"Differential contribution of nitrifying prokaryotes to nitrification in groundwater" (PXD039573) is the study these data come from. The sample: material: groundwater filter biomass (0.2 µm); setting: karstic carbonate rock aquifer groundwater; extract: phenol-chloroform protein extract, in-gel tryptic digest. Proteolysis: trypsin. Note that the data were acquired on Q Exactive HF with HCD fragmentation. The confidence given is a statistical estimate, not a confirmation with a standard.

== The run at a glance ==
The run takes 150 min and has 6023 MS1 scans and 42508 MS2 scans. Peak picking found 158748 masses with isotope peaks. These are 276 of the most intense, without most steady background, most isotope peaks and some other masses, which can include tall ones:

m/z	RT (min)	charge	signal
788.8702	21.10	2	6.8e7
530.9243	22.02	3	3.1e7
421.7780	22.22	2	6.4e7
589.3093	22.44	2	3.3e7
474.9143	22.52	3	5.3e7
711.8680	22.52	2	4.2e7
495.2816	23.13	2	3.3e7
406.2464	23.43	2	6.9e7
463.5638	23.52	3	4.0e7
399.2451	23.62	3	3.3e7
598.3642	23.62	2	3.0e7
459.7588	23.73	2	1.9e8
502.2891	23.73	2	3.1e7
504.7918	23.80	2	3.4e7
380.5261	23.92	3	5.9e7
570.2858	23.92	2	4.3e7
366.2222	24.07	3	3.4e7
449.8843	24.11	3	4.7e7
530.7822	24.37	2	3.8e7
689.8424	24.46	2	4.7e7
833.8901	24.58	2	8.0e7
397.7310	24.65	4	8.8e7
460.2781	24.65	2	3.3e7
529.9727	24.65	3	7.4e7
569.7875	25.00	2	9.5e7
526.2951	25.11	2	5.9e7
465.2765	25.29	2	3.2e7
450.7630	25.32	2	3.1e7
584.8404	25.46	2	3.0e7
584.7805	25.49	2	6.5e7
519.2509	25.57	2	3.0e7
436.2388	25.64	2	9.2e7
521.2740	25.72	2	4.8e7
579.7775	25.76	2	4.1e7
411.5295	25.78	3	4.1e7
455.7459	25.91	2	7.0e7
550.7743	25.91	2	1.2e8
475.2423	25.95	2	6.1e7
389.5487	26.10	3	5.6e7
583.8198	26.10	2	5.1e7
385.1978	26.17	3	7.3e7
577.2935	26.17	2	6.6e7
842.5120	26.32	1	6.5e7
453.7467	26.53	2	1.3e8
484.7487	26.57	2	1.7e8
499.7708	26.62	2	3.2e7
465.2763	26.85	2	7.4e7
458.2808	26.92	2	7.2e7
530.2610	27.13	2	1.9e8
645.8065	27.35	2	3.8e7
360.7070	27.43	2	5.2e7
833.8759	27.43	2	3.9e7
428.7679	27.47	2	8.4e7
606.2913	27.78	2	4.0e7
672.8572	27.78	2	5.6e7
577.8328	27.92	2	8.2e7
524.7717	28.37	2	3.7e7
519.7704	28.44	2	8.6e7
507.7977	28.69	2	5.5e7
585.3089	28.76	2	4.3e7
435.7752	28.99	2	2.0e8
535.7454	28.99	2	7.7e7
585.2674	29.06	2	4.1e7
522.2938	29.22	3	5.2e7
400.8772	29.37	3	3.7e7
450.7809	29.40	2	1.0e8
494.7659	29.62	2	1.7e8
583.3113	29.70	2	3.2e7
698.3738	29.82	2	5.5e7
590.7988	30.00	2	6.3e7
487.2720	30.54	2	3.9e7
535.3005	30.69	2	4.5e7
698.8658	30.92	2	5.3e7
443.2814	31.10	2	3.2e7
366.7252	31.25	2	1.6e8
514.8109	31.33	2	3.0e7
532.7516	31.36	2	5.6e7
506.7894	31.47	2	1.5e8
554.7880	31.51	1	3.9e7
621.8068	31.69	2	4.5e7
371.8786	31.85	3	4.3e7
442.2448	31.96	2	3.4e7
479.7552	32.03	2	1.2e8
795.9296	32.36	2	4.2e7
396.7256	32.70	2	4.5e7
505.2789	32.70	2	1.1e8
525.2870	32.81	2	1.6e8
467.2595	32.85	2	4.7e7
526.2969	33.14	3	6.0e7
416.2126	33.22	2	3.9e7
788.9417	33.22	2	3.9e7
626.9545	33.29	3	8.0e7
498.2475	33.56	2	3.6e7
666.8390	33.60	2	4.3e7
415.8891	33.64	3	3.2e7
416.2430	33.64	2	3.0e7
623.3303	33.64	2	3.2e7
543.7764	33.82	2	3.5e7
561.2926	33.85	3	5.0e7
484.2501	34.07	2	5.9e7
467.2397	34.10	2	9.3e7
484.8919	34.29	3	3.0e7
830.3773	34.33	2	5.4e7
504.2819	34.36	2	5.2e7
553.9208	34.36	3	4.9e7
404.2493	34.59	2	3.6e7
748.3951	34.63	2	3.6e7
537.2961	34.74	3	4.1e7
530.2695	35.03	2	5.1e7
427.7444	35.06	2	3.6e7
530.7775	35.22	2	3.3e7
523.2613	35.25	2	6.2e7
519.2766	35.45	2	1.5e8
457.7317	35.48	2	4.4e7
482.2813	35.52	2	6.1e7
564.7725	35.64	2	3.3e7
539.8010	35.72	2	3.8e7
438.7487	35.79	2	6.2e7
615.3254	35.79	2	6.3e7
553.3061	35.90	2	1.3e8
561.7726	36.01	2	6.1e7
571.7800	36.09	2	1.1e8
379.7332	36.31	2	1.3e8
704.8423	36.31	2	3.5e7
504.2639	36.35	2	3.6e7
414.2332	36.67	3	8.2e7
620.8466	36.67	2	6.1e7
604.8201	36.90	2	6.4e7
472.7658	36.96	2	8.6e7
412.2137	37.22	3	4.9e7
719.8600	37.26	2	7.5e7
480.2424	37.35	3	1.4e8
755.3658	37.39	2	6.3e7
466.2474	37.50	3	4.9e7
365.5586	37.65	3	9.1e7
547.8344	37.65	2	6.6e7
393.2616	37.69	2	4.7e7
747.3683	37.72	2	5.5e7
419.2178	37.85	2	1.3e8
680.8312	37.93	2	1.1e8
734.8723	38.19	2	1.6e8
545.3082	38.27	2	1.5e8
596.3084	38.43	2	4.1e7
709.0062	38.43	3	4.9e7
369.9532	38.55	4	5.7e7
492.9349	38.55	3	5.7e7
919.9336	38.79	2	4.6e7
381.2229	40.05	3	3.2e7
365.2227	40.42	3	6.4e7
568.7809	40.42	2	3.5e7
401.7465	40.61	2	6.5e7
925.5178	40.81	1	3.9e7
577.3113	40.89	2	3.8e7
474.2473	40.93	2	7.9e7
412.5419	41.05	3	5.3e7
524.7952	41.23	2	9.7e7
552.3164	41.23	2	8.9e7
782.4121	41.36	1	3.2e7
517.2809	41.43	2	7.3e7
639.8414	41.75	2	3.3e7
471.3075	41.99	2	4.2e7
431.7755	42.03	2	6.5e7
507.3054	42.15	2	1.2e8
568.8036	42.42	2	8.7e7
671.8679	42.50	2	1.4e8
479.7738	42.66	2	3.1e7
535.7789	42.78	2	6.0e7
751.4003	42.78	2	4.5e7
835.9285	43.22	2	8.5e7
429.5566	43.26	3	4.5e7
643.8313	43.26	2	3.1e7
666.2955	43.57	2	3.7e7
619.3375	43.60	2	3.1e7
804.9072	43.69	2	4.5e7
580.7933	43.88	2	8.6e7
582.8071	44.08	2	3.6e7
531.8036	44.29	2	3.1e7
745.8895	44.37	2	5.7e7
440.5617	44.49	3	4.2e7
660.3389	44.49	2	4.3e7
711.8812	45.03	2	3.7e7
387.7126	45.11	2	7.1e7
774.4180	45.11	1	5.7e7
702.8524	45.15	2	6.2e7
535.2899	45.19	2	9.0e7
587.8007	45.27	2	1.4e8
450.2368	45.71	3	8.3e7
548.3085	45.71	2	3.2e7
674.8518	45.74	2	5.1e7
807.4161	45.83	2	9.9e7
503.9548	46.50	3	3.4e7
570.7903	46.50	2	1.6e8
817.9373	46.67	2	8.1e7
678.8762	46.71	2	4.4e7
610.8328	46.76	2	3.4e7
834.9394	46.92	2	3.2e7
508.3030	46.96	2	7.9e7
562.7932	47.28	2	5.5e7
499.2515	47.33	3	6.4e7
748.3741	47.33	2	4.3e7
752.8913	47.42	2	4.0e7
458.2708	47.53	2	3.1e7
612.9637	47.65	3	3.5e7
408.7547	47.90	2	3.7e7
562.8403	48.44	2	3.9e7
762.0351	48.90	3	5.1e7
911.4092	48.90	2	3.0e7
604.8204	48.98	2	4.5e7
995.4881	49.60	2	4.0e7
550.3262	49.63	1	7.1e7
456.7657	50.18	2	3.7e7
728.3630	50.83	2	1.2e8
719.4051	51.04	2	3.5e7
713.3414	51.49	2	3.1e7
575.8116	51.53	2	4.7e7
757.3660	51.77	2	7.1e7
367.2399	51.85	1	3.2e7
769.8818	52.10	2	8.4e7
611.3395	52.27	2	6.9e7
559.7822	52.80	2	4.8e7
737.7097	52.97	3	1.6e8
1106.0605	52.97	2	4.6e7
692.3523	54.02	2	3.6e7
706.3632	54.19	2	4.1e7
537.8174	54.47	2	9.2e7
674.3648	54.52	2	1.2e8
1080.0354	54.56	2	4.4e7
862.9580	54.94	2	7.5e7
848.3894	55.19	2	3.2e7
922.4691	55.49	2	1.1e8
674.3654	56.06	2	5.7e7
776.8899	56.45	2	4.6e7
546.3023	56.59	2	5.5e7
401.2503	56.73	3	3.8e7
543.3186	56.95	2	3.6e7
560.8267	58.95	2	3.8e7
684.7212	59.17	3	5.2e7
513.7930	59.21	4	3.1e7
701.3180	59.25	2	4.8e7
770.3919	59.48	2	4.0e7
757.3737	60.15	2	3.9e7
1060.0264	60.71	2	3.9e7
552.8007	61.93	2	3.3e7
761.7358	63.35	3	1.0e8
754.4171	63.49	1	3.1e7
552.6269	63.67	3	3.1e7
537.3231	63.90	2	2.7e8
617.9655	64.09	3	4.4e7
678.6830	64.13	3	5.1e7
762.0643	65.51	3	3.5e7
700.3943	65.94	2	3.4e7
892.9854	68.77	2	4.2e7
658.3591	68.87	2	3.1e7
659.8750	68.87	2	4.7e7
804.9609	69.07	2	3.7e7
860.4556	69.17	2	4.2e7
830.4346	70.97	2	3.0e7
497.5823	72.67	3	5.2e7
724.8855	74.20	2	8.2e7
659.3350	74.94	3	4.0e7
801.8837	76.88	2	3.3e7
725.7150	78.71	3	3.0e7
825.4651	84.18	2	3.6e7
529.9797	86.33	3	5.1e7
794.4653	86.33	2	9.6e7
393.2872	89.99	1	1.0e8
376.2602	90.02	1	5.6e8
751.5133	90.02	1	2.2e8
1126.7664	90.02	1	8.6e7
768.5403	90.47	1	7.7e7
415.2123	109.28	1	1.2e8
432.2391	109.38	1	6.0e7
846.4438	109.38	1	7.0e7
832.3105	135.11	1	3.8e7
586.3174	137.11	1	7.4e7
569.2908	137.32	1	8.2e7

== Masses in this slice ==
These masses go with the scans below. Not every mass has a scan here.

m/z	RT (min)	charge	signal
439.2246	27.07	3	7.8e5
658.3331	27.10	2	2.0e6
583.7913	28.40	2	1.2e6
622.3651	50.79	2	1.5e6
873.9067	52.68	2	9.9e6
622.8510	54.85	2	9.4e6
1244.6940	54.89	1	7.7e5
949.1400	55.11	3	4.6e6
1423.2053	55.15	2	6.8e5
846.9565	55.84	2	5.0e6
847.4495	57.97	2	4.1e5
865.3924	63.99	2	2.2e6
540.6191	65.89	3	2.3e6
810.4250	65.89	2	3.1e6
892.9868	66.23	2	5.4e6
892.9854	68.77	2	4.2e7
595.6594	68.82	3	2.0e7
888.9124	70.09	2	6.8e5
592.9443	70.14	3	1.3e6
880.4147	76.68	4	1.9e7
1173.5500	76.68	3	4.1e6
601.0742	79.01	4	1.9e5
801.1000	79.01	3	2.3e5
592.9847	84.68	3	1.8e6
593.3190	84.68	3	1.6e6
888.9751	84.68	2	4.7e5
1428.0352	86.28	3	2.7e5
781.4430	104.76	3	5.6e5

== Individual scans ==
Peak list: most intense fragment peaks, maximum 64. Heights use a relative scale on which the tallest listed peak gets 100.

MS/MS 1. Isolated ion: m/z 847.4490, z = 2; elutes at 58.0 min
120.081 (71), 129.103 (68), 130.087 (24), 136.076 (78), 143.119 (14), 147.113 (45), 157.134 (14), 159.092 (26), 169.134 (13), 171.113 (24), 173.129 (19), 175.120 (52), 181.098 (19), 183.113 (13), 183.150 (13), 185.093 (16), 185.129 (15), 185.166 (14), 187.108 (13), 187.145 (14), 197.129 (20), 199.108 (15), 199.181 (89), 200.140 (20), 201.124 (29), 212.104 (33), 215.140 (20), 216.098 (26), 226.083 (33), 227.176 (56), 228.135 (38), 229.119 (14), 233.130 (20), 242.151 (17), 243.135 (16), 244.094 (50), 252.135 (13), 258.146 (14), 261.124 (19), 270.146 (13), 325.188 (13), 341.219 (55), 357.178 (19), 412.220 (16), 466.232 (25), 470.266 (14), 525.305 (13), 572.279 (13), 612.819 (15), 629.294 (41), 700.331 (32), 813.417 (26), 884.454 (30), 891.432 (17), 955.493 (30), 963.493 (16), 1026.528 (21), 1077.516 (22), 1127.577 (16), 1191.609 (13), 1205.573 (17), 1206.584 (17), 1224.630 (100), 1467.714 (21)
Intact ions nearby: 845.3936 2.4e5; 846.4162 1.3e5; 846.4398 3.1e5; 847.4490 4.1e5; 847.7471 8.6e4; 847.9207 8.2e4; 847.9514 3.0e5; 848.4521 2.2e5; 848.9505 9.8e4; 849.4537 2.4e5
Proposed peptides:
  IINEPTAAALAYGFN(deam)K | 98%
Assignments: 147.113: y1 | 466.232: y4 | 629.294: y5 | 700.331: y6 | 813.417: y7 | 884.454: y8 | 955.493: y9 | 1026.528: y10 | 1127.577: y11 | 1224.630: y12 | 612.819: y12(2+) | 1467.714: y14 | 227.176: b2 | 341.219: b3 | 470.266: b4 | 129.103: y1-H2O | 130.087: y1-NH3 | 199.181: a2 | 157.134: int. AL-CO | 171.113: int. PT-CO | 181.098: int. PT-H2O | 185.129: int. AL | 199.108: int. PT | 200.140: int. IN-CO | 216.098: int. NE-CO | 226.083: int. NE-H2O | 228.135: int. IN | 244.094: int. NE | 252.135: int. PTA-H2O | 270.146: int. PTA | 357.178: int. INE | 412.220: int. PTAAA | 525.305: int. PTAAAL | 120.081: imm(F) | 136.076: imm(Y)

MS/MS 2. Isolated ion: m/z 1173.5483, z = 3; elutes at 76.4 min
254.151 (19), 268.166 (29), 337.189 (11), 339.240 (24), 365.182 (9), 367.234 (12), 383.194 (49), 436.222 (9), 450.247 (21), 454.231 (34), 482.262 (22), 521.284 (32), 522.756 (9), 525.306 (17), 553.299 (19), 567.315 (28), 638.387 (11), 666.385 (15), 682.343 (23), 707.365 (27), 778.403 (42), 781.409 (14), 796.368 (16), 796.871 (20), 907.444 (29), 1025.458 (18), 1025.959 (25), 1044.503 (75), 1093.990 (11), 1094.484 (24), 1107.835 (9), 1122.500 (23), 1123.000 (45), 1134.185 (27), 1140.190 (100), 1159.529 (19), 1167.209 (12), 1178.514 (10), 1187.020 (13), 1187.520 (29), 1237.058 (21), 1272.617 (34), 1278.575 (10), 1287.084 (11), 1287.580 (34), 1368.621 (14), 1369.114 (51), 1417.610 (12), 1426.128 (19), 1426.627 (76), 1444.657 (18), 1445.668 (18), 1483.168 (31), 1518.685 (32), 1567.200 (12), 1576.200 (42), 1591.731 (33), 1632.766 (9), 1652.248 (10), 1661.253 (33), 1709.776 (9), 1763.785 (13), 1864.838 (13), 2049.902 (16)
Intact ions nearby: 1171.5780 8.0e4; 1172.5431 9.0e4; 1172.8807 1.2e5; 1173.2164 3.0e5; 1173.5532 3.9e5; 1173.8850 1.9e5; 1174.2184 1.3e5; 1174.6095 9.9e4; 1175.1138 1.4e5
Proposed peptides: no peptide assigned

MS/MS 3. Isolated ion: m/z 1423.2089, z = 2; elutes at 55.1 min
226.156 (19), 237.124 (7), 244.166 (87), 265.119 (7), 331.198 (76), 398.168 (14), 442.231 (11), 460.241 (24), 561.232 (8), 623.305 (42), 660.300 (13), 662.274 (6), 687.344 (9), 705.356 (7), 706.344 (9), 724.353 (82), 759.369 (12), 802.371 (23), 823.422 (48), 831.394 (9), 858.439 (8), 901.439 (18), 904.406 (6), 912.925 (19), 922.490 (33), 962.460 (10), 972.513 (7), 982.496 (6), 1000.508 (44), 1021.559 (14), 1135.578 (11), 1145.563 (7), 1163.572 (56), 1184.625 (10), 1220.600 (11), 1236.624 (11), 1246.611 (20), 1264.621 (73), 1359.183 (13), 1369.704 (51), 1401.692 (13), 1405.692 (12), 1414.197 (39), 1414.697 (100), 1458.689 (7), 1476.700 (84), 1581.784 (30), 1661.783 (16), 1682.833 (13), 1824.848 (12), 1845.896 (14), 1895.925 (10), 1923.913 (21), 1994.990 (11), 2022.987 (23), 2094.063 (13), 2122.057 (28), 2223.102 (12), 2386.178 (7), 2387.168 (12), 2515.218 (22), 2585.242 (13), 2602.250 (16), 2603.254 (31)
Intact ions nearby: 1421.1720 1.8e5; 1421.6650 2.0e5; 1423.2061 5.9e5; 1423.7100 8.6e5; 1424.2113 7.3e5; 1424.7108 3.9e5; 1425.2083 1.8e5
Proposed peptides:
  DSSNLRDIVYTPDGQYVVVTYQ(deam)SPK | 99%
Assignments: 244.166: y2 | 331.198: y3 | 460.241: y4 | 623.305: y5 | 724.353: y6 | 823.422: y7 | 922.490: y8 | 1021.559: y9 | 1184.625: y10 | 1369.704: y12 | 1581.784: y14 | 1682.833: y15 | 1845.896: y16 | 901.439: b8 | 1000.508: b9 | 1163.572: b10 | 1264.621: b11 | 1476.700: b13 | 1661.783: b15 | 831.394: b15(2+) | 1824.848: b16 | 912.925: b16(2+) | 1923.913: b17 | 962.460: b17(2+) | 2022.987: b18 | 2122.057: b19 | 2223.102: b20 | 2386.178: b21 | 2515.218: b22 | 2602.250: b23 | 226.156: y2-H2O | 442.231: y4-H2O | 706.344: y6-H2O | 982.496: b9-H2O | 1145.563: b10-H2O | 1246.611: b11-H2O | 1458.689: b13-H2O | 904.406: b16-NH3(2+) | 972.513: a9 | 1135.578: a10 | 1236.624: a11 | 1895.925: a17 | 1994.990: a18 | 2094.063: a19 | 1414.197: precursor-H2O(2+) | 1414.697: precursor-NH3(2+) | 237.124: int. YT-CO | 265.119: int. YT | 398.168: int. PDGQ | 561.232: int. PDGQY | 660.300: int. PDGQYV | 2387.168: b21 13C | 2603.254: b23 13C

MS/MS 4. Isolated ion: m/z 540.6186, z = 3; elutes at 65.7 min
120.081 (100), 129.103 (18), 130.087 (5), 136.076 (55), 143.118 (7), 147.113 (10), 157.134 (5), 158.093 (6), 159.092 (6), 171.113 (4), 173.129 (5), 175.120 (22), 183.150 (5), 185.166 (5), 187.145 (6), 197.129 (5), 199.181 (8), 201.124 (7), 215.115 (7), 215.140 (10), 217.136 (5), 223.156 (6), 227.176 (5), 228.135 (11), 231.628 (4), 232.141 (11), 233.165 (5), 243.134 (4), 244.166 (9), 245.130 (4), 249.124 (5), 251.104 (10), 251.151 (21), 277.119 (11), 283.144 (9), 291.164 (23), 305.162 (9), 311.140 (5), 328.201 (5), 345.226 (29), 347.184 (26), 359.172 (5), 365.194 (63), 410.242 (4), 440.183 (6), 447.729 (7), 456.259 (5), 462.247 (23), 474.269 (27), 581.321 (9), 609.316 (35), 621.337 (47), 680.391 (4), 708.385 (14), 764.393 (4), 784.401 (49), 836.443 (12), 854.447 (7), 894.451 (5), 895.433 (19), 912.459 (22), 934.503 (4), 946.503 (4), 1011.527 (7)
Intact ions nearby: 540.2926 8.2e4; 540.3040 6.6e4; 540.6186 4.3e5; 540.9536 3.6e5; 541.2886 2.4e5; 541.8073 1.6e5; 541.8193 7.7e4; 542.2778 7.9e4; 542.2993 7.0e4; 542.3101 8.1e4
Proposed peptides:
  HLNPFVQYFEIGR | 99%
Assignments: 175.120: y1 | 232.141: y2 | 345.226: y3 | 474.269: y4 | 621.337: y5 | 784.401: y6 | 912.459: y7 | 1011.527: y8 | 251.151: b2 | 365.194: b3 | 462.247: b4 | 231.628: b4(2+) | 609.316: b5 | 305.162: b5(2+) | 708.385: b6 | 836.443: b7 | 158.093: y1-NH3 | 215.115: y2-NH3 | 328.201: y3-NH3 | 456.259: y4-H2O | 894.451: y7-H2O | 895.433: y7-NH3 | 447.729: y7-H2O(2+) | 347.184: b3-H2O | 223.156: a2 | 581.321: a5 | 680.391: a6 | 143.118: int. IG-CO | 171.113: int. IG | 215.140: int. EI-CO | 217.136: int. PF-CO | 228.135: int. LN | 243.134: int. EI | 245.130: int. PF | 249.124: int. FE-CO | 277.119: int. FE | 283.144: int. YF-CO | 311.140: int. YF | 359.172: int. NPF | 440.183: int. YFE | 120.081: imm(F) | 136.076: imm(Y)

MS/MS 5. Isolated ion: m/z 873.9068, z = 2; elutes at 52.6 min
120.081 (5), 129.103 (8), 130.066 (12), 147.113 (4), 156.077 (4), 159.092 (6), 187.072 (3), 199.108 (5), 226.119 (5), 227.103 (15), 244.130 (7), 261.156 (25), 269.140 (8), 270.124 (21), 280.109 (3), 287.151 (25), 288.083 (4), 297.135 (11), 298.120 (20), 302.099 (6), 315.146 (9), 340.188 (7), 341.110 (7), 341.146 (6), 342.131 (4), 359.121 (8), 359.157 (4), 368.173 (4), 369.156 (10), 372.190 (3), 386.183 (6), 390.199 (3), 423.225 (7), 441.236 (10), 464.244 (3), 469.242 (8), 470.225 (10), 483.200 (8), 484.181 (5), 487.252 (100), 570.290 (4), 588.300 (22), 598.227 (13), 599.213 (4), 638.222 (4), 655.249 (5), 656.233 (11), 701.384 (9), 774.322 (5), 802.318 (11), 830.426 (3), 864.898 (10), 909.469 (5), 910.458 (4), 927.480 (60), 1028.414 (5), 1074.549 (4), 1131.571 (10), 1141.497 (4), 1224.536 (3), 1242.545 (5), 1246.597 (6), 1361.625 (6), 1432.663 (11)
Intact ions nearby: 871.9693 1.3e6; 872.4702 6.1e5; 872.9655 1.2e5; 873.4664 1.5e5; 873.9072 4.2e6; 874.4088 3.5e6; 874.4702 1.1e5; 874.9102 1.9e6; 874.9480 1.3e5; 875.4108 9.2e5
Proposed peptides:
  QWADDGFPELTPENK | 99%
Assignments: 147.113: y1 | 261.156: y2 | 390.199: y3 | 487.252: y4 | 588.300: y5 | 701.384: y6 | 830.426: y7 | 927.480: y8 | 464.244: y8(2+) | 1074.549: y9 | 1131.571: y10 | 1246.597: y11 | 1361.625: y12 | 1432.663: y13 | 315.146: b2 | 386.183: b3 | 129.103: y1-H2O | 244.130: y2-NH3 | 372.190: y3-H2O | 469.242: y4-H2O | 470.225: y4-NH3 | 570.290: y5-H2O | 909.469: y8-H2O | 910.458: y8-NH3 | 297.135: b2-H2O | 298.120: b2-NH3 | 368.173: b3-H2O | 369.156: b3-NH3 | 483.200: b4-H2O | 484.181: b4-NH3 | 598.227: b5-H2O | 599.213: b5-NH3 | 655.249: b6-H2O | 656.233: b6-NH3 | 802.318: b7-H2O | 1028.414: b9-H2O | 1141.497: b10-H2O | 1242.545: b11-H2O | 287.151: a2 | 864.898: precursor-H2O(2+) | 187.072: int. AD | 199.108: int. TP | 227.103: int. PE | 288.083: int. DDG | 302.099: int. ADD | 340.188: int. PEL | 341.146: int. PEN | 359.121: int. ADDG | 441.236: int. PELT | 120.081: imm(F) | 159.092: imm(W)

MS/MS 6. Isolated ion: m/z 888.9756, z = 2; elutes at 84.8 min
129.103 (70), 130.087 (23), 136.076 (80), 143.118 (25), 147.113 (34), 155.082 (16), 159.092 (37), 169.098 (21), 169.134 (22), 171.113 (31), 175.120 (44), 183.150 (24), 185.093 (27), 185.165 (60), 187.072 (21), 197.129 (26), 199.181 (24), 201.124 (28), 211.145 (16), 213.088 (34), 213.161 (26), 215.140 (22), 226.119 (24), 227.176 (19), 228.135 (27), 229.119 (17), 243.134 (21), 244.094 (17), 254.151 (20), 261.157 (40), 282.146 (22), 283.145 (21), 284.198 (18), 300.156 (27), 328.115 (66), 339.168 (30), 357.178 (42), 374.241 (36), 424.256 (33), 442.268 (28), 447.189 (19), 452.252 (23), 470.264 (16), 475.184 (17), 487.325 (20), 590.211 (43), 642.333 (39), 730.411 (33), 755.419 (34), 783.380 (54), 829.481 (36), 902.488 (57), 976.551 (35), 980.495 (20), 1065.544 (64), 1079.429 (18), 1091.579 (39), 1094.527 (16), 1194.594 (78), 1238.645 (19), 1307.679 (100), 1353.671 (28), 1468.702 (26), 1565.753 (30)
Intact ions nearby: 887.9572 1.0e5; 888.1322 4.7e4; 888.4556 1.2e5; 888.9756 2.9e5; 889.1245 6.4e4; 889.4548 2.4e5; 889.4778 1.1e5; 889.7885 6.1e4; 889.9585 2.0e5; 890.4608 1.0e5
Proposed peptides:
  EGLGILEYFITTHGAR | 99%
Assignments: 175.120: y1 | 642.333: y6 | 755.419: y7 | 902.488: y8 | 1065.544: y9 | 1194.594: y10 | 1307.679: y11 | 187.072: b2 | 300.156: b3 | 357.178: b4 | 470.264: b5 | 282.146: b3-H2O | 339.168: b4-H2O | 452.252: b5-H2O | 442.268: a5 | 228.135: int. GLG | 284.198: int. LGI | 136.076: imm(Y)

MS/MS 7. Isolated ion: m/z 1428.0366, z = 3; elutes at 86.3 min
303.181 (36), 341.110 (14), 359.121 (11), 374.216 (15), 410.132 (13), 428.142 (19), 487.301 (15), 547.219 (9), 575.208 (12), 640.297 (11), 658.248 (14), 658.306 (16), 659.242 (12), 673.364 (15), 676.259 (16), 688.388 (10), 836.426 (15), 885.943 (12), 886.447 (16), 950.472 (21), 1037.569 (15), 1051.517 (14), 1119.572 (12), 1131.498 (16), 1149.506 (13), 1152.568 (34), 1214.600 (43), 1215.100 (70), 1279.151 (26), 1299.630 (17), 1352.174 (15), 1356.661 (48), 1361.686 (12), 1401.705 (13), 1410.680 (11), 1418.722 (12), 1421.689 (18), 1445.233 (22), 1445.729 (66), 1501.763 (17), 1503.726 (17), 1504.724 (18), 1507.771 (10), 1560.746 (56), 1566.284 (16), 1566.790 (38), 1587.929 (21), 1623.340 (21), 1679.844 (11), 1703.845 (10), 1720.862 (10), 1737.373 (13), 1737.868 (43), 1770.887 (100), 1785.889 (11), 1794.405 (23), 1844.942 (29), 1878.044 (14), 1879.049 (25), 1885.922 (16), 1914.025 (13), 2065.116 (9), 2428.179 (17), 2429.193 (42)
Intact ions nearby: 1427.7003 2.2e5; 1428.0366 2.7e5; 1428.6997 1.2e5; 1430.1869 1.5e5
Proposed peptides:
  EN(deam)NSFTLDNIEISVFKPSTEKDPIGFGFTTNYGEIAQR with an M+2 precursor | 45%
  ENN(deam)SFTLDNIEISVFKPSTEKDPIGFGFTTNYGEIAQR with an M+2 precursor | 45%
Assignments, taking the likeliest candidate: 303.181: y2 | 374.216: y3 | 487.301: y4 | 673.364: y6 | 836.426: y7 | 950.472: y8 | 1051.517: y9 | 1152.568: y10 | 1299.630: y11 | 1356.661: y12 | 1503.726: y13 | 1560.746: y14 | 1770.887: y16 | 885.943: y16(2+) | 1885.922: y17 | 2428.179: y22 | 1214.600: y22(2+) | 1352.174: y24(2+) | 1401.705: y25(2+) | 1445.233: y26(2+) | 1501.763: y27(2+) | 1566.284: y28(2+) | 1679.844: y30(2+) | 1737.373: y31(2+) | 359.121: b3 | 1149.506: b10 | 341.110: b3-H2O | 428.142: b4-H2O | 575.208: b5-H2O | 676.259: b6-H2O | 1131.498: b10-H2O | 1421.689: precursor-NH3(3+) | 658.306: int. PSTEKD | 886.447: y16(2+) 13C | 1215.100: y22(2+) 13C | 1445.729: y26(2+) 13C | 1504.724: y13 13C | 1566.790: y28(2+) 13C | 1737.868: y31(2+) 13C | 2429.193: y22 13C

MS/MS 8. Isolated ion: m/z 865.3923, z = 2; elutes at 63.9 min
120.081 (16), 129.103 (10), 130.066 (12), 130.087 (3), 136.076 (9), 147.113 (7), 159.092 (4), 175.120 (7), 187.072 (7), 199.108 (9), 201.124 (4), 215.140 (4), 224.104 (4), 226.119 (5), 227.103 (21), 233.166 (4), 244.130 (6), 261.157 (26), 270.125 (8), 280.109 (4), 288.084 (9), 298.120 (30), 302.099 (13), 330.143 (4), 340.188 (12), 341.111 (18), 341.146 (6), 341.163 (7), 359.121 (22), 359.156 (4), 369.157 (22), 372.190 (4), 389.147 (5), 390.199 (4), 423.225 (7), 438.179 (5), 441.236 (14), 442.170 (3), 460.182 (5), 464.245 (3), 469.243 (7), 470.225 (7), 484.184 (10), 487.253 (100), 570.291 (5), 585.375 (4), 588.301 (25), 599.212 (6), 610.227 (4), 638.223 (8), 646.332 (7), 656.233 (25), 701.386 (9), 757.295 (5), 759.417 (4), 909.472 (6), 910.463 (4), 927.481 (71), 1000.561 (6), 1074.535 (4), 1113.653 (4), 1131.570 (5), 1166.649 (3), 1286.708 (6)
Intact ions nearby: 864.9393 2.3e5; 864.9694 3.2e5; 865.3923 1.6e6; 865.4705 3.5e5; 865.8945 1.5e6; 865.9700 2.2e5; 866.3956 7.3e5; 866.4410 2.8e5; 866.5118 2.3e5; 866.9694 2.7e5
Relative to scan 5, the neutral mass is about 17.03 Da lighter. Recurring here: scan 5's y2, y3, y4, y5, y6, y8, y8(2+) and y10. Moved by the same mass: that scan's b2 to 298.120, b3 to 369.157.
Proposed peptides:
  (pyro)-QWADDGFPELTPENK | 99%
Assignments: 147.113: y1 | 261.157: y2 | 390.199: y3 | 487.253: y4 | 588.301: y5 | 701.386: y6 | 927.481: y8 | 464.245: y8(2+) | 1131.570: y10 | 298.120: b2 | 369.157: b3 | 484.184: b4 | 599.212: b5 | 656.233: b6 | 129.103: y1-H2O | 130.087: y1-NH3 | 244.130: y2-NH3 | 372.190: y3-H2O | 469.243: y4-H2O | 470.225: y4-NH3 | 570.291: y5-H2O | 909.472: y8-H2O | 910.463: y8-NH3 | 280.109: b2-H2O | 638.223: b6-H2O | 270.125: a2 | 341.163: a3 | 187.072: int. AD | 199.108: int. TP | 215.140: int. LT | 227.103: int. PE | 288.084: int. DDG | 302.099: int. ADD | 340.188: int. PEL | 341.146: int. PEN | 359.121: int. ADDG | 441.236: int. PELT | 120.081: imm(F) | 159.092: imm(W)

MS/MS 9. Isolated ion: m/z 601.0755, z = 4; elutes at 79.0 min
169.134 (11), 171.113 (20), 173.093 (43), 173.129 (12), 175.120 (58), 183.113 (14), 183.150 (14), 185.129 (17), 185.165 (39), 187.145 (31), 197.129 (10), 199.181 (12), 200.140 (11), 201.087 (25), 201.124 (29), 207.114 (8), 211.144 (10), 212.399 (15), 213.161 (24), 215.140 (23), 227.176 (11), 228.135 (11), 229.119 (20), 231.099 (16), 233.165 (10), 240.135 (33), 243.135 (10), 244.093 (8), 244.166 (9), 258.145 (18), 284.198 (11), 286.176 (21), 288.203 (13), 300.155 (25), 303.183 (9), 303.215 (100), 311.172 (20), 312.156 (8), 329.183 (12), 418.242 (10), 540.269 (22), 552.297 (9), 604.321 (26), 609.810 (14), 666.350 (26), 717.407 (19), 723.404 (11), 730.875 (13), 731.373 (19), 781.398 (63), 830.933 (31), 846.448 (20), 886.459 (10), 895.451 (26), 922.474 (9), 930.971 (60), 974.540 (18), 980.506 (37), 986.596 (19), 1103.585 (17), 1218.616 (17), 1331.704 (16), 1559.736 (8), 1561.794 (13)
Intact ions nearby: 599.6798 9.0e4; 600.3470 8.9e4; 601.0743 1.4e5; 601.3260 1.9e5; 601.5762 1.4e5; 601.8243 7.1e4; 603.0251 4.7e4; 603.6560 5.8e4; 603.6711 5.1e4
Proposed peptides:
  GVTAIVAEVTELDEKEIWDKR | 99%
Assignments: 175.120: y1 | 303.215: y2 | 418.242: y3 | 604.321: y4 | 717.407: y5 | 846.448: y6 | 974.540: y7 | 1103.585: y8 | 552.297: y8(2+) | 1218.616: y9 | 609.810: y9(2+) | 1331.704: y10 | 666.350: y10(2+) | 730.875: y11(2+) | 1561.794: y12 | 781.398: y12(2+) | 830.933: y13(2+) | 895.451: y14(2+) | 930.971: y15(2+) | 980.506: y16(2+) | 258.145: b3 | 329.183: b4 | 240.135: b3-H2O | 311.172: b4-H2O | 723.404: b8-H2O | 171.113: int. VA | 173.093: int. TA | 173.129: int. VT-CO | 183.113: int. VT-H2O | 185.129: int. AI | 185.165: int. IV-CO | 201.087: int. AE | 201.124: int. VT | 213.161: int. IV | 215.140: int. EL-CO | 229.119: int. EV | 231.099: int. TE | 243.135: int. EL | 284.198: int. AIV | 286.176: int. TAI | 300.155: int. VAE | 731.373: y11(2+) 13C

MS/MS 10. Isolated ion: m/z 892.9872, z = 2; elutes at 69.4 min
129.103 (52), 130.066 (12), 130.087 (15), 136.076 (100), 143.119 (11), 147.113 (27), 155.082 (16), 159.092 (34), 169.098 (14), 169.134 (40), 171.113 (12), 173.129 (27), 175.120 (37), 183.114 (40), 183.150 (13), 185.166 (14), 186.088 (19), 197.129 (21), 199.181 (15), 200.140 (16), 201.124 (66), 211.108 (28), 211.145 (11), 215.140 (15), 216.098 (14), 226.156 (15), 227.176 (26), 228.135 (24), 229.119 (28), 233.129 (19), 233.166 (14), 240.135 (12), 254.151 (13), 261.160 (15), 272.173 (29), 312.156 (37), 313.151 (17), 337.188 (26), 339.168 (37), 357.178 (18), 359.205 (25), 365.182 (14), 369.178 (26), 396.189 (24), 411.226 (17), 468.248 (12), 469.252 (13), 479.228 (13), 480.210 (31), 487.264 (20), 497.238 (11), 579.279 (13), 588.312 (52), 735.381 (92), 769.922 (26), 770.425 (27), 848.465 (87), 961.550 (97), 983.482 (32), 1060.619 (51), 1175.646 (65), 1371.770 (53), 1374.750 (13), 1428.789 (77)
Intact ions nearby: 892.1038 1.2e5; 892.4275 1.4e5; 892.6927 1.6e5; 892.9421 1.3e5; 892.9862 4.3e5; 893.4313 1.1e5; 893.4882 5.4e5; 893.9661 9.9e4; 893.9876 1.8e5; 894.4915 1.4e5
Proposed peptides: unknown

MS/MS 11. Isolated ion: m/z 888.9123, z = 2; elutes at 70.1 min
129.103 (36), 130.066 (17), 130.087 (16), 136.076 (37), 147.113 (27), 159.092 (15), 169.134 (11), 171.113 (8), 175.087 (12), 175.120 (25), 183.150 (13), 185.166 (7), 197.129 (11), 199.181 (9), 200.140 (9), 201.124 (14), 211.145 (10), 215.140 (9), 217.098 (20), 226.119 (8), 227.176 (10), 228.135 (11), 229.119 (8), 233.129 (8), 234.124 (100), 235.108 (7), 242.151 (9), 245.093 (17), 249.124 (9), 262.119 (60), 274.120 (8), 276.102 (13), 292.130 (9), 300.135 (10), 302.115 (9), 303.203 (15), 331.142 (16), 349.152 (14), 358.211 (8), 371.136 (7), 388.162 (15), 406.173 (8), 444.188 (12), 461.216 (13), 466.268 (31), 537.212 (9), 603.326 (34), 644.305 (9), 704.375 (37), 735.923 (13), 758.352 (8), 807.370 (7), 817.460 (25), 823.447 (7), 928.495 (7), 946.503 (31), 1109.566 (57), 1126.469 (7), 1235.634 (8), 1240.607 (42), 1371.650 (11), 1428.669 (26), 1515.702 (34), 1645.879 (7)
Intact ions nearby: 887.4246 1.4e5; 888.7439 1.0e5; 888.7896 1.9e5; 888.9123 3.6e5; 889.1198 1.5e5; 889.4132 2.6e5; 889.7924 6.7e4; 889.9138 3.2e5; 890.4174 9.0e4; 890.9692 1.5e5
Proposed peptides:
  NFSGMMYEITHYGVK | 99%
Assignments: 147.113: y1 | 303.203: y3 | 466.268: y4 | 603.326: y5 | 704.375: y6 | 817.460: y7 | 946.503: y8 | 1109.566: y9 | 1240.607: y10 | 1371.650: y11 | 1428.669: y12 | 1515.702: y13 | 758.352: y13(2+) | 262.119: b2 | 349.152: b3 | 406.173: b4 | 537.212: b5 | 129.103: y1-H2O | 130.087: y1-NH3 | 928.495: y8-H2O | 245.093: b2-NH3 | 331.142: b3-H2O | 388.162: b4-H2O | 234.124: a2 | 197.129: int. IT-H2O | 215.140: int. IT | 217.098: int. FS-H2O | 235.108: int. FS | 274.120: int. FSG-H2O | 276.102: int. SGM | 292.130: int. FSG | 136.076: imm(Y)

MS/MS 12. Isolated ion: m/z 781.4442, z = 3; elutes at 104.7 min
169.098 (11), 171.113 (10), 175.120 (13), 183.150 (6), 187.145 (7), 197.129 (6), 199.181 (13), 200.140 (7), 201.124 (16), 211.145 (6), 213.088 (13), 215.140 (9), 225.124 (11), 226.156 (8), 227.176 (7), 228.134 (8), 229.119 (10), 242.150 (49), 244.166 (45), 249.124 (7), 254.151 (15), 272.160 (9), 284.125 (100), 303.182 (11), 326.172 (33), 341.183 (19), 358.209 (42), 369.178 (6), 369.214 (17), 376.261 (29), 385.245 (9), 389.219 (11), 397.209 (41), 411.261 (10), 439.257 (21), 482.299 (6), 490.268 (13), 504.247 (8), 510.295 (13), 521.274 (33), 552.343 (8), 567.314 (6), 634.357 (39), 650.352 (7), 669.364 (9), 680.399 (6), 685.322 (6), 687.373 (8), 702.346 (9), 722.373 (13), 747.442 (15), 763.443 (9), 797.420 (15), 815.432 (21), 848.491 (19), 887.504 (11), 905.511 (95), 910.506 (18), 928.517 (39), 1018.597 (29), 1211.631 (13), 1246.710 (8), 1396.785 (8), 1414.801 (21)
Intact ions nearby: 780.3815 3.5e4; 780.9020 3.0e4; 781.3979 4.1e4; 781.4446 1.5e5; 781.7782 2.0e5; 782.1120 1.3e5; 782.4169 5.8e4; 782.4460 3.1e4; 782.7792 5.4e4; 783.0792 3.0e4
Proposed peptides: no confident match

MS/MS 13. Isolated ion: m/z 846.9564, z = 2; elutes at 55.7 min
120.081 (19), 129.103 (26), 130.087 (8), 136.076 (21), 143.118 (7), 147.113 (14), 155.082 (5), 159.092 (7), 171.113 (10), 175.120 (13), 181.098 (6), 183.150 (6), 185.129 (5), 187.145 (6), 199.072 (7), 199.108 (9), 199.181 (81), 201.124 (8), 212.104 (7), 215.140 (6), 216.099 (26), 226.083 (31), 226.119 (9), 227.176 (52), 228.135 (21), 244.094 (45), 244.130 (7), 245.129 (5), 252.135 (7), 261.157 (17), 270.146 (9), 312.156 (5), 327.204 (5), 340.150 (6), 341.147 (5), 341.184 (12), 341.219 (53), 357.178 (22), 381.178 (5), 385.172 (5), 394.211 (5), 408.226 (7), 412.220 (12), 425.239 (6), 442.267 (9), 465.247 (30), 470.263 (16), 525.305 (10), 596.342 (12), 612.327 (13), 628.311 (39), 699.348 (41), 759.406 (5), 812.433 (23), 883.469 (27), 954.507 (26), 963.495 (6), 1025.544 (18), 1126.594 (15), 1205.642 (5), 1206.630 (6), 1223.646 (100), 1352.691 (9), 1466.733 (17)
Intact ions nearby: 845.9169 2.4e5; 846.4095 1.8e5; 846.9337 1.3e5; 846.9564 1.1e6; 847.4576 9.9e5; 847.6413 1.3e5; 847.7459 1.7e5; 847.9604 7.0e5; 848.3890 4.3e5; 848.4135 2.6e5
Relative to scan 1, this peptide measures about 0.99 Da lighter. Recurring here: scan 1's b2, b3, b4 and y1. Moved by the same mass: that scan's y4 to 465.247, y5 to 628.311, y6 to 699.348, y7 to 812.433, y8 to 883.469.
Proposed peptides:
  IINEPTAAALAYGFNK | 99%
Assignments: 147.113: y1 | 261.157: y2 | 408.226: y3 | 465.247: y4 | 628.311: y5 | 699.348: y6 | 812.433: y7 | 883.469: y8 | 954.507: y9 | 1025.544: y10 | 1126.594: y11 | 1223.646: y12 | 612.327: y12(2+) | 1352.691: y13 | 1466.733: y14 | 227.176: b2 | 341.219: b3 | 470.263: b4 | 129.103: y1-H2O | 130.087: y1-NH3 | 244.130: y2-NH3 | 1205.642: y12-H2O | 1206.630: y12-NH3 | 199.181: a2 | 442.267: a4 | 171.113: int. PT-CO | 181.098: int. PT-H2O | 185.129: int. AL | 199.108: int. PT | 216.099: int. NE-CO | 226.083: int. NE-H2O | 228.135: int. IN | 244.094: int. NE | 252.135: int. PTA-H2O | 270.146: int. PTA | 327.204: int. AAAL | 341.147: int. NEP | 341.184: int. PTAA | 357.178: int. INE | 412.220: int. PTAAA | 525.305: int. PTAAAL | 120.081: imm(F) | 136.076: imm(Y)

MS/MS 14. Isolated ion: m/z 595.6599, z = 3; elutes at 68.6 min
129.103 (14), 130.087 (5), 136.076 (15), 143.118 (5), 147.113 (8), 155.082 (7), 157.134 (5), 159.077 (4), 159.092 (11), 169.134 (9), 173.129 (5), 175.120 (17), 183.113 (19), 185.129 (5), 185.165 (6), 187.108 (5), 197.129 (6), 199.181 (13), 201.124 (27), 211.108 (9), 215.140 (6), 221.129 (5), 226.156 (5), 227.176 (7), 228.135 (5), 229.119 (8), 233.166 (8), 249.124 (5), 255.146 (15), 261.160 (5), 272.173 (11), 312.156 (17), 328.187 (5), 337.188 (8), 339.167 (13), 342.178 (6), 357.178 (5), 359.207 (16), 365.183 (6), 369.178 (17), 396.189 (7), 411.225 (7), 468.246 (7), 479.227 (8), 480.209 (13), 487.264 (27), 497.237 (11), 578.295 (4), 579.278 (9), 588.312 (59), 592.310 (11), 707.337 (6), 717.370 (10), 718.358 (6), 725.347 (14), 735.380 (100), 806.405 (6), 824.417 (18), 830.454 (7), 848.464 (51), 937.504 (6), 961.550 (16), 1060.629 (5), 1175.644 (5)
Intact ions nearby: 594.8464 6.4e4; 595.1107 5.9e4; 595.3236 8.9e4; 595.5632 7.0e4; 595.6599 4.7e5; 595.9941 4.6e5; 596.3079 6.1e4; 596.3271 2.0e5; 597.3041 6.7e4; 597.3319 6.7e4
Proposed peptides: unidentified

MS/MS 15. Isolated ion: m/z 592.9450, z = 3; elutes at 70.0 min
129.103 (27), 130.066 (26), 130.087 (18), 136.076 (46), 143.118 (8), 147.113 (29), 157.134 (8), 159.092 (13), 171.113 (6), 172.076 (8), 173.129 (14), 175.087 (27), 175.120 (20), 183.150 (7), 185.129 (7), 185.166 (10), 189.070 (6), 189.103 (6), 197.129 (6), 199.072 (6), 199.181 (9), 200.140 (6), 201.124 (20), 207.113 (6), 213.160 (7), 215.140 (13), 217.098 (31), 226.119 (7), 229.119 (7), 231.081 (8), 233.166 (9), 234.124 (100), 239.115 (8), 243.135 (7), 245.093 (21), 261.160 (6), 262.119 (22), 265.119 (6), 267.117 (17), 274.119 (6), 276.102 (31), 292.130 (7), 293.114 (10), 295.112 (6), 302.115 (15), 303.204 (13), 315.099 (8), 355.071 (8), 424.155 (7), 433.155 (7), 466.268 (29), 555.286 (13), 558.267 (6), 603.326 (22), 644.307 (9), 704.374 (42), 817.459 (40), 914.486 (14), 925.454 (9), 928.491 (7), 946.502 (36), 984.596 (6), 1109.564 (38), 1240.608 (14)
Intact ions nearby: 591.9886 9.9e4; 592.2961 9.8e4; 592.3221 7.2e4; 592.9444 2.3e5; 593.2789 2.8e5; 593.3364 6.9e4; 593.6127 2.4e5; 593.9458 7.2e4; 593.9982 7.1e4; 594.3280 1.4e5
Same neutral mass as scan 11, at another charge and at about the same time. The peaks in common include that scan's y3, y4, y5, y6, y7, y8, y9 and y10.
Proposed peptides:
  NFSGMMYEITHYGVK | 99%
Assignments: 147.113: y1 | 303.204: y3 | 466.268: y4 | 603.326: y5 | 704.374: y6 | 817.459: y7 | 946.502: y8 | 1109.564: y9 | 555.286: y9(2+) | 1240.608: y10 | 262.119: b2 | 129.103: y1-H2O | 130.087: y1-NH3 | 928.491: y8-H2O | 245.093: b2-NH3 | 234.124: a2 | 189.070: int. GM | 197.129: int. IT-H2O | 215.140: int. IT | 239.115: int. TH | 243.135: int. EI | 265.119: int. YE-CO | 267.117: int. MY-CO | 274.119: int. FSG-H2O | 276.102: int. SGM | 292.130: int. FSG | 293.114: int. YE | 295.112: int. MY | 424.155: int. MYE | 136.076: imm(Y)

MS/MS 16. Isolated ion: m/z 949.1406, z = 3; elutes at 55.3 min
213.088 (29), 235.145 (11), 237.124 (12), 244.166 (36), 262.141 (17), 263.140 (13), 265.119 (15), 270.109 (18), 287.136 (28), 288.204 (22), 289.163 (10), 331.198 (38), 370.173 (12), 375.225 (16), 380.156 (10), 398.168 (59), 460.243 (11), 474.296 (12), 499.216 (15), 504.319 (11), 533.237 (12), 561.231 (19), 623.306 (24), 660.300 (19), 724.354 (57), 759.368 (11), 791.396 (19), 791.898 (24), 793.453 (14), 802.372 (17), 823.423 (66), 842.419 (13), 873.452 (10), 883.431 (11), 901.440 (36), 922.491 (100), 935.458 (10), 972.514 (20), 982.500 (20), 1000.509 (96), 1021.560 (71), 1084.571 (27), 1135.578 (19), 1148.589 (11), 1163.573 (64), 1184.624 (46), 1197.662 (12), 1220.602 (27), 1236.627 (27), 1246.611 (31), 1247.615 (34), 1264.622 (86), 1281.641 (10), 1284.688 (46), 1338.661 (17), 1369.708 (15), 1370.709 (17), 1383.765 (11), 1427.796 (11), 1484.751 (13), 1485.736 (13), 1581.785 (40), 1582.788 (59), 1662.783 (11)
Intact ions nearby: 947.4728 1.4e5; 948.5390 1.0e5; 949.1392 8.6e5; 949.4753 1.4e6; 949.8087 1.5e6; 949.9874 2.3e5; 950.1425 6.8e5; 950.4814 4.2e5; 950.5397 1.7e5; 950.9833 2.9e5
The same neutral mass as scan 3, at another charge and at about the same time. Recurring here: that scan's y5, y6, y7, y8, y9, y10, y12 and y14.
Proposed peptides:
  DSSNLRDIVYTPDGQYVVVTYQ(deam)SPK | 99%
Assignments: 244.166: y2 | 331.198: y3 | 460.243: y4 | 623.306: y5 | 724.354: y6 | 823.423: y7 | 922.491: y8 | 1021.560: y9 | 1184.624: y10 | 1369.708: y12 | 1581.785: y14 | 791.396: y14(2+) | 901.440: b8 | 1000.509: b9 | 1163.573: b10 | 1264.622: b11 | 499.216: b5-H2O | 883.431: b8-H2O | 982.500: b9-H2O | 1246.611: b11-H2O | 972.514: a9 | 1135.578: a10 | 1236.627: a11 | 213.088: int. PD | 235.145: int. VY-CO | 237.124: int. YT-CO | 263.140: int. VY | 265.119: int. YT | 270.109: int. PDG | 398.168: int. PDGQ | 561.231: int. PDGQY | 660.300: int. PDGQYV | 791.898: y14(2+) 13C | 1247.615: b11-H2O 13C | 1370.709: y12 13C | 1582.788: y14 13C

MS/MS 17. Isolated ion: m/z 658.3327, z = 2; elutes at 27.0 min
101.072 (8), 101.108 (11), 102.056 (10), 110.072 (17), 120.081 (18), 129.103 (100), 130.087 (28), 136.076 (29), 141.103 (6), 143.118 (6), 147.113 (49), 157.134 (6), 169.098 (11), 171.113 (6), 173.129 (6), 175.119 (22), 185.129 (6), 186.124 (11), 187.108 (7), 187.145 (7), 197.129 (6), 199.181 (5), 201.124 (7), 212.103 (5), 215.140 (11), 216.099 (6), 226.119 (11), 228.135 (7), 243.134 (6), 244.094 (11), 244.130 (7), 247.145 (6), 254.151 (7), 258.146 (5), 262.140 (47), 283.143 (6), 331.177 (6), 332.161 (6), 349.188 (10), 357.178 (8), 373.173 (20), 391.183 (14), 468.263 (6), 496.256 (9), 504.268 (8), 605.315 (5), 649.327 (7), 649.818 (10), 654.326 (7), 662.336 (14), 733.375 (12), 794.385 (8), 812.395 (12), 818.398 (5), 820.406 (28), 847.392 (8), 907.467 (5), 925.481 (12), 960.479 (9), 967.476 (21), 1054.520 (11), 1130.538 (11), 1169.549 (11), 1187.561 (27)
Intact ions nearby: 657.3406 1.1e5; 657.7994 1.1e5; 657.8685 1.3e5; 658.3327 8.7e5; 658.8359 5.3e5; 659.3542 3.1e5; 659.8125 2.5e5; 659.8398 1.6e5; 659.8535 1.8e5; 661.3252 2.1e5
Proposed peptides:
  KGYFSAGTIEDK | 99%
Assignments: 147.113: y1 | 262.140: y2 | 391.183: y3 | 504.268: y4 | 605.315: y5 | 662.336: y6 | 733.375: y7 | 820.406: y8 | 967.476: y9 | 1130.538: y10 | 1187.561: y11 | 186.124: b2 | 349.188: b3 | 496.256: b4 | 654.326: b6 | 812.395: b8 | 925.481: b9 | 1054.520: b10 | 1169.549: b11 | 129.103: y1-H2O | 130.087: y1-NH3 | 244.130: y2-H2O | 373.173: y3-H2O | 169.098: b2-NH3 | 331.177: b3-H2O | 332.161: b3-NH3 | 794.385: b8-H2O | 907.467: b9-H2O | 101.108: a1 | 468.263: a4 | 649.327: precursor-H2O(2+) | 649.818: precursor-NH3(2+) | 187.145: int. TI-CO | 197.129: int. TI-H2O | 215.140: int. TI | 216.099: int. SAG | 243.134: int. IE | 102.056: imm(E) | 120.081: imm(F) | 136.076: imm(Y)

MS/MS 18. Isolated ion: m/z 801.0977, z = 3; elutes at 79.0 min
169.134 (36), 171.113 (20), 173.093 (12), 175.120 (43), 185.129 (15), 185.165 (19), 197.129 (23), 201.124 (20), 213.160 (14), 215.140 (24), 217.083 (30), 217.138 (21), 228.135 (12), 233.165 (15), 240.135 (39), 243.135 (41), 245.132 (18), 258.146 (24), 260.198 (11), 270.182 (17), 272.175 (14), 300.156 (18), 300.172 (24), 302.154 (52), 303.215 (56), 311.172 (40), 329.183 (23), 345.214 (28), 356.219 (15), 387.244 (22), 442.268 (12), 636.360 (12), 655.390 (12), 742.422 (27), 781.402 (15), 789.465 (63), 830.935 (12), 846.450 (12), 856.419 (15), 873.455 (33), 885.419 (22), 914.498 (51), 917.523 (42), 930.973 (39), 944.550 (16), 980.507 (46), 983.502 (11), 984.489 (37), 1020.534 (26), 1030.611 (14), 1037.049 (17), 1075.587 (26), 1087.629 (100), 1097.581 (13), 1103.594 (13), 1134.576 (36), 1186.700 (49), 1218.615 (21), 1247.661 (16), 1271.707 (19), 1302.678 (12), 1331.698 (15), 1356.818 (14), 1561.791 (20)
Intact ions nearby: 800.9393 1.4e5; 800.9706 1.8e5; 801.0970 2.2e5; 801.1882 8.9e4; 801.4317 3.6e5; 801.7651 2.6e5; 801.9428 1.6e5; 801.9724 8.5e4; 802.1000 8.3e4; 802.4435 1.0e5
The same neutral mass as scan 9, in a different charge state and at about the same time. Recurring here: scan 9's y8, y9, y10, y12, y12(2+), y13(2+), y15(2+) and y16(2+).
Proposed peptides:
  GVTAIVAEVTELDEKEIWDKR | 99%
Assignments: 175.120: y1 | 303.215: y2 | 846.450: y6 | 1103.594: y8 | 1218.615: y9 | 1331.698: y10 | 1561.791: y12 | 781.402: y12(2+) | 830.935: y13(2+) | 930.973: y15(2+) | 980.507: y16(2+) | 1037.049: y17(2+) | 258.146: b3 | 329.183: b4 | 442.268: b5 | 240.135: b3-H2O | 311.172: b4-H2O | 300.156: int. VAE

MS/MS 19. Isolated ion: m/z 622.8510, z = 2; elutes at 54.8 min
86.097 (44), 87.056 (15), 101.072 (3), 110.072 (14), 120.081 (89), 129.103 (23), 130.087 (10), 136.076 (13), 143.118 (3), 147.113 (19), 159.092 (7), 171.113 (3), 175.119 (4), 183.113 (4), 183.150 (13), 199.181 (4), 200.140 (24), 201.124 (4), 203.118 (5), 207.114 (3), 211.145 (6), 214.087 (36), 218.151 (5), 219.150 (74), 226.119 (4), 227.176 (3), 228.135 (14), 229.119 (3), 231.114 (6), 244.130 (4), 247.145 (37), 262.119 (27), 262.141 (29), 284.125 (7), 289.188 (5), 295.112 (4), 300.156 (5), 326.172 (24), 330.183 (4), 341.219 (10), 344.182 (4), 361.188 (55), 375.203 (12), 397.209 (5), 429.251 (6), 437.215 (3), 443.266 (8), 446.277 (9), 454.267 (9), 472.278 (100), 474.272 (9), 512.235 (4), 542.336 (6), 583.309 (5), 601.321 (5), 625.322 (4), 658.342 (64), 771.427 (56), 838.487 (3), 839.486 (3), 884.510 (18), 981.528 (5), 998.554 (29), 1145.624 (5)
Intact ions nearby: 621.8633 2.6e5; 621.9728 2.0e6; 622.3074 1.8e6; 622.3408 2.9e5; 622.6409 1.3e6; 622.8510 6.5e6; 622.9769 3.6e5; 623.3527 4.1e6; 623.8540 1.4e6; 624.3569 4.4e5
Proposed peptides:
  VFNLLGEPIDK | 99%
Assignments: 147.113: y1 | 262.141: y2 | 472.278: y4 | 601.321: y5 | 658.342: y6 | 771.427: y7 | 884.510: y8 | 998.554: y9 | 1145.624: y10 | 247.145: b2 | 361.188: b3 | 474.272: b4 | 129.103: y1-H2O | 130.087: y1-NH3 | 244.130: y2-H2O | 454.267: y4-H2O | 583.309: y5-H2O | 981.528: y9-NH3 | 219.150: a2 | 446.277: a4 | 143.118: int. LG-CO | 171.113: int. LG | 183.150: int. PI-CO | 199.181: int. LL-CO | 200.140: int. NL-CO | 201.124: int. ID-CO | 211.145: int. PI | 227.176: int. LL | 228.135: int. NL | 229.119: int. ID | 262.119: int. FN | 284.125: int. GEP | 300.156: int. LGE | 326.172: int. PID | 341.219: int. NLL | 375.203: int. FNL | 397.209: int. LGEP | 86.097: imm(L/I) | 87.056: imm(N) | 120.081: imm(F)

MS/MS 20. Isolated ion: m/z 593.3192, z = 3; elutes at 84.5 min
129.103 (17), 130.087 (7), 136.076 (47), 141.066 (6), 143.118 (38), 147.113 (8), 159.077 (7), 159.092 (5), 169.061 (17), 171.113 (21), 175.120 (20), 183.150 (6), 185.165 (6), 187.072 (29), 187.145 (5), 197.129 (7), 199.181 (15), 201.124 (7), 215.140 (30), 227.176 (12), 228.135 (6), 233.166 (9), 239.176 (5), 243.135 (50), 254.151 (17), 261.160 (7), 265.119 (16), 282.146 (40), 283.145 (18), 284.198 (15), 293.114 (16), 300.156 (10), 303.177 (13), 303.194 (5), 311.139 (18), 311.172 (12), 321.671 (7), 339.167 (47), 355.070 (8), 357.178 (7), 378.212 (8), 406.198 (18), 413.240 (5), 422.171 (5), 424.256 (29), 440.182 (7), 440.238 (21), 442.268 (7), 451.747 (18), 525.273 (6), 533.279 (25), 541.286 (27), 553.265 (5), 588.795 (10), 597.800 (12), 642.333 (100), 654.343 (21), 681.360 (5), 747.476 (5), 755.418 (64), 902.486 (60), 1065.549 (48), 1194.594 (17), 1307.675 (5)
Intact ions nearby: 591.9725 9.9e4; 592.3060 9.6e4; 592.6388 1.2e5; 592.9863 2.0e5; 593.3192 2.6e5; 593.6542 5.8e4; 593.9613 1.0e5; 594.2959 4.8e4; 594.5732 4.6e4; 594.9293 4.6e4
Proposed peptides:
  EGLGILEYFITTHGAR with an M+1 precursor | 99%
Assignments: 175.120: y1 | 303.177: y3 | 440.238: y4 | 541.286: y5 | 642.333: y6 | 321.671: y6(2+) | 755.418: y7 | 378.212: y7(2+) | 902.486: y8 | 451.747: y8(2+) | 1065.549: y9 | 533.279: y9(2+) | 1194.594: y10 | 597.800: y10(2+) | 1307.675: y11 | 654.343: y11(2+) | 187.072: b2 | 300.156: b3 | 357.178: b4 | 588.795: y10-H2O(2+) | 169.061: b2-H2O | 282.146: b3-H2O | 339.167: b4-H2O | 159.077: a2 | 143.118: int. GL-CO | 171.113: int. GL | 187.145: int. IT-CO | 197.129: int. IT-H2O | 199.181: int. IL-CO | 215.140: int. IT | 227.176: int. IL | 228.135: int. GLG | 233.166: int. FI-CO | 243.135: int. LE | 261.160: int. FI | 265.119: int. EY-CO | 283.145: int. YF-CO | 284.198: int. LGI | 293.114: int. EY | 311.139: int. YF | 406.198: int. LEY | 413.240: int. GILE | 422.171: int. EYF-H2O | 440.182: int. EYF | 525.273: int. YFIT | 553.265: int. LEYF | 136.076: imm(Y)

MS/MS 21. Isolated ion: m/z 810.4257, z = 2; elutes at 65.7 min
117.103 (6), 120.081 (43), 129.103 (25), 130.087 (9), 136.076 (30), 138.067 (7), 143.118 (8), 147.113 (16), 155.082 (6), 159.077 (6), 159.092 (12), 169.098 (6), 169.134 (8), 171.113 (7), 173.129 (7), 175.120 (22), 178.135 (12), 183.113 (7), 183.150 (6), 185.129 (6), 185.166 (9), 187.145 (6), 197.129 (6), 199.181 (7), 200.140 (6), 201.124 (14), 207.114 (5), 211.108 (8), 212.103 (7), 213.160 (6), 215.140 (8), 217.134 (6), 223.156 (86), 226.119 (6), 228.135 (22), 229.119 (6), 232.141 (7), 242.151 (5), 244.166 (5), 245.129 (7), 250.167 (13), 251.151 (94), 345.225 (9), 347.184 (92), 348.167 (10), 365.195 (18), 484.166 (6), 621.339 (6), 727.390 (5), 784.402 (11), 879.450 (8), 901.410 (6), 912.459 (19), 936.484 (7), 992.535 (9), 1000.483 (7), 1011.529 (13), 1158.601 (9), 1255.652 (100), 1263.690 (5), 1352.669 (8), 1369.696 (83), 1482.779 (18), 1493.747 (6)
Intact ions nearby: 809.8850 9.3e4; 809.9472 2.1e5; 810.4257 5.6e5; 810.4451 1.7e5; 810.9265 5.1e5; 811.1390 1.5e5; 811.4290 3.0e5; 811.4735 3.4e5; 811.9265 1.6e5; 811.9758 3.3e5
Same neutral mass as scan 4, at another charge and at about the same time. Shared peaks include that scan's b3, y1, y2, y3, y5, y6, y7 and y8.
Proposed peptides:
  HLNPFVQYFEIGR | 99%
Assignments: 175.120: y1 | 232.141: y2 | 345.225: y3 | 621.339: y5 | 784.402: y6 | 912.459: y7 | 1011.529: y8 | 1158.601: y9 | 1255.652: y10 | 1369.696: y11 | 1482.779: y12 | 251.151: b2 | 365.195: b3 | 1352.669: y11-NH3 | 347.184: b3-H2O | 348.167: b3-NH3 | 223.156: a2 | 143.118: int. IG-CO | 171.113: int. IG | 200.140: int. LN-CO | 212.103: int. NP | 217.134: int. PF-CO | 228.135: int. LN | 245.129: int. PF | 120.081: imm(F) | 136.076: imm(Y)

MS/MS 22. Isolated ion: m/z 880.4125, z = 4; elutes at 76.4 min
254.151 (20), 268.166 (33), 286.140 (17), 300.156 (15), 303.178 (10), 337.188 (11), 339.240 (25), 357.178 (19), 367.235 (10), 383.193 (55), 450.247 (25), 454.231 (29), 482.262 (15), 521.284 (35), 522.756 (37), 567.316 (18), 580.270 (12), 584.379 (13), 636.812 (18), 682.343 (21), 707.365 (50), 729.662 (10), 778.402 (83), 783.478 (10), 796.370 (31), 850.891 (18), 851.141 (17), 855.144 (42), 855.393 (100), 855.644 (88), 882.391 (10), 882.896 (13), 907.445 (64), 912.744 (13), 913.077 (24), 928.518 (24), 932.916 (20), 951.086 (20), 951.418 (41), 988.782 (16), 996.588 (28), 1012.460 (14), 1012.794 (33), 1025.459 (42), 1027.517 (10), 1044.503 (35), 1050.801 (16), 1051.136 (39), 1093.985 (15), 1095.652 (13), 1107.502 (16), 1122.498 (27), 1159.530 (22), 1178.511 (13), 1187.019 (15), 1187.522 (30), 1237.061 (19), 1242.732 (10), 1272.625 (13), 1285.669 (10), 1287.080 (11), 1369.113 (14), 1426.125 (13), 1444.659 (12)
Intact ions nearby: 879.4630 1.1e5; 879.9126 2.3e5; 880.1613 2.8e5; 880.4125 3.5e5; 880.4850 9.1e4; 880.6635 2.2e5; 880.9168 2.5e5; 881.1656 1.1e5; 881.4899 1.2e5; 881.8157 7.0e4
Proposed peptides: unassigned

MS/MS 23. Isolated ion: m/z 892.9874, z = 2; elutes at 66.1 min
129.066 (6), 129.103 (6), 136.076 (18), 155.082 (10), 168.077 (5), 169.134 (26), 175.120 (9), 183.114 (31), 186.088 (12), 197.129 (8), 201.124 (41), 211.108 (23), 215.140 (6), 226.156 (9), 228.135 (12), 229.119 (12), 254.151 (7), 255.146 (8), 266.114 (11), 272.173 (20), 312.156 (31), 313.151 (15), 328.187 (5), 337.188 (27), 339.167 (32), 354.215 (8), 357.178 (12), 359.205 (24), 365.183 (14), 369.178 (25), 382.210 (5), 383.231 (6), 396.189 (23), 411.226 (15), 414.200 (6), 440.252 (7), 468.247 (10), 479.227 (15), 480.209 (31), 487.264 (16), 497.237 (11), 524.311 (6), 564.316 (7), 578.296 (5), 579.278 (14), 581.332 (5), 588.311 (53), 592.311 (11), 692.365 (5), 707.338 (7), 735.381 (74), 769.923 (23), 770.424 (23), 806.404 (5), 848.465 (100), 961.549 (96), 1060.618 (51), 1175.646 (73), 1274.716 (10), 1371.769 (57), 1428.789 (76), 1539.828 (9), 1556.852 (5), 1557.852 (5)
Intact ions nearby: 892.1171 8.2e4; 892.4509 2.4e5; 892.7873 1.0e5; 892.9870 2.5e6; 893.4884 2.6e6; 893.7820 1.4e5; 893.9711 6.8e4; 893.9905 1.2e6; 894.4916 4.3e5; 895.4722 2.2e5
Proposed peptides: unknown

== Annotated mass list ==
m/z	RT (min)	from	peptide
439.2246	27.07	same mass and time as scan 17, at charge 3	KGYFSAGTIEDK
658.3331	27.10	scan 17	KGYFSAGTIEDK
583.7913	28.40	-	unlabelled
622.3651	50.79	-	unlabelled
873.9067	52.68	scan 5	QWADDGFPELTPENK
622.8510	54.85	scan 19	VFNLLGEPIDK
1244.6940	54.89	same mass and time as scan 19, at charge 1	VFNLLGEPIDK
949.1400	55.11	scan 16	DSSNLRDIVYTPDGQYVVVTYQ(deam)SPK
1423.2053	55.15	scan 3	DSSNLRDIVYTPDGQYVVVTYQ(deam)SPK
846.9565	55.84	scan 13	IINEPTAAALAYGFNK
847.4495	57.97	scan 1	IINEPTAAALAYGFN(deam)K
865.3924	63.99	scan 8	(pyro)-QWADDGFPELTPENK
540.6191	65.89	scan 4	HLNPFVQYFEIGR
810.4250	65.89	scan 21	HLNPFVQYFEIGR
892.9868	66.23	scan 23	unlabelled
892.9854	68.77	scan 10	unlabelled
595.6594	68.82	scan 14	unlabelled
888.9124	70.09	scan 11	NFSGMMYEITHYGVK
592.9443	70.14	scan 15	NFSGMMYEITHYGVK
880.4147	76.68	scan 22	unlabelled
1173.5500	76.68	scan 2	unlabelled
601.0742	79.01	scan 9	GVTAIVAEVTELDEKEIWDKR
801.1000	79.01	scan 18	GVTAIVAEVTELDEKEIWDKR
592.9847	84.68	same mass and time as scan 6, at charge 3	EGLGILEYFITTHGAR
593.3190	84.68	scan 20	EGLGILEYFITTHGAR with an M+1 precursor
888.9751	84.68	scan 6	EGLGILEYFITTHGAR
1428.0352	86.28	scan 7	EN(deam)NSFTLDNIEISVFKPSTEKDPIGFGFTTNYGEIAQR with an M+2 precursor (uncertain)
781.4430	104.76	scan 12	unlabelled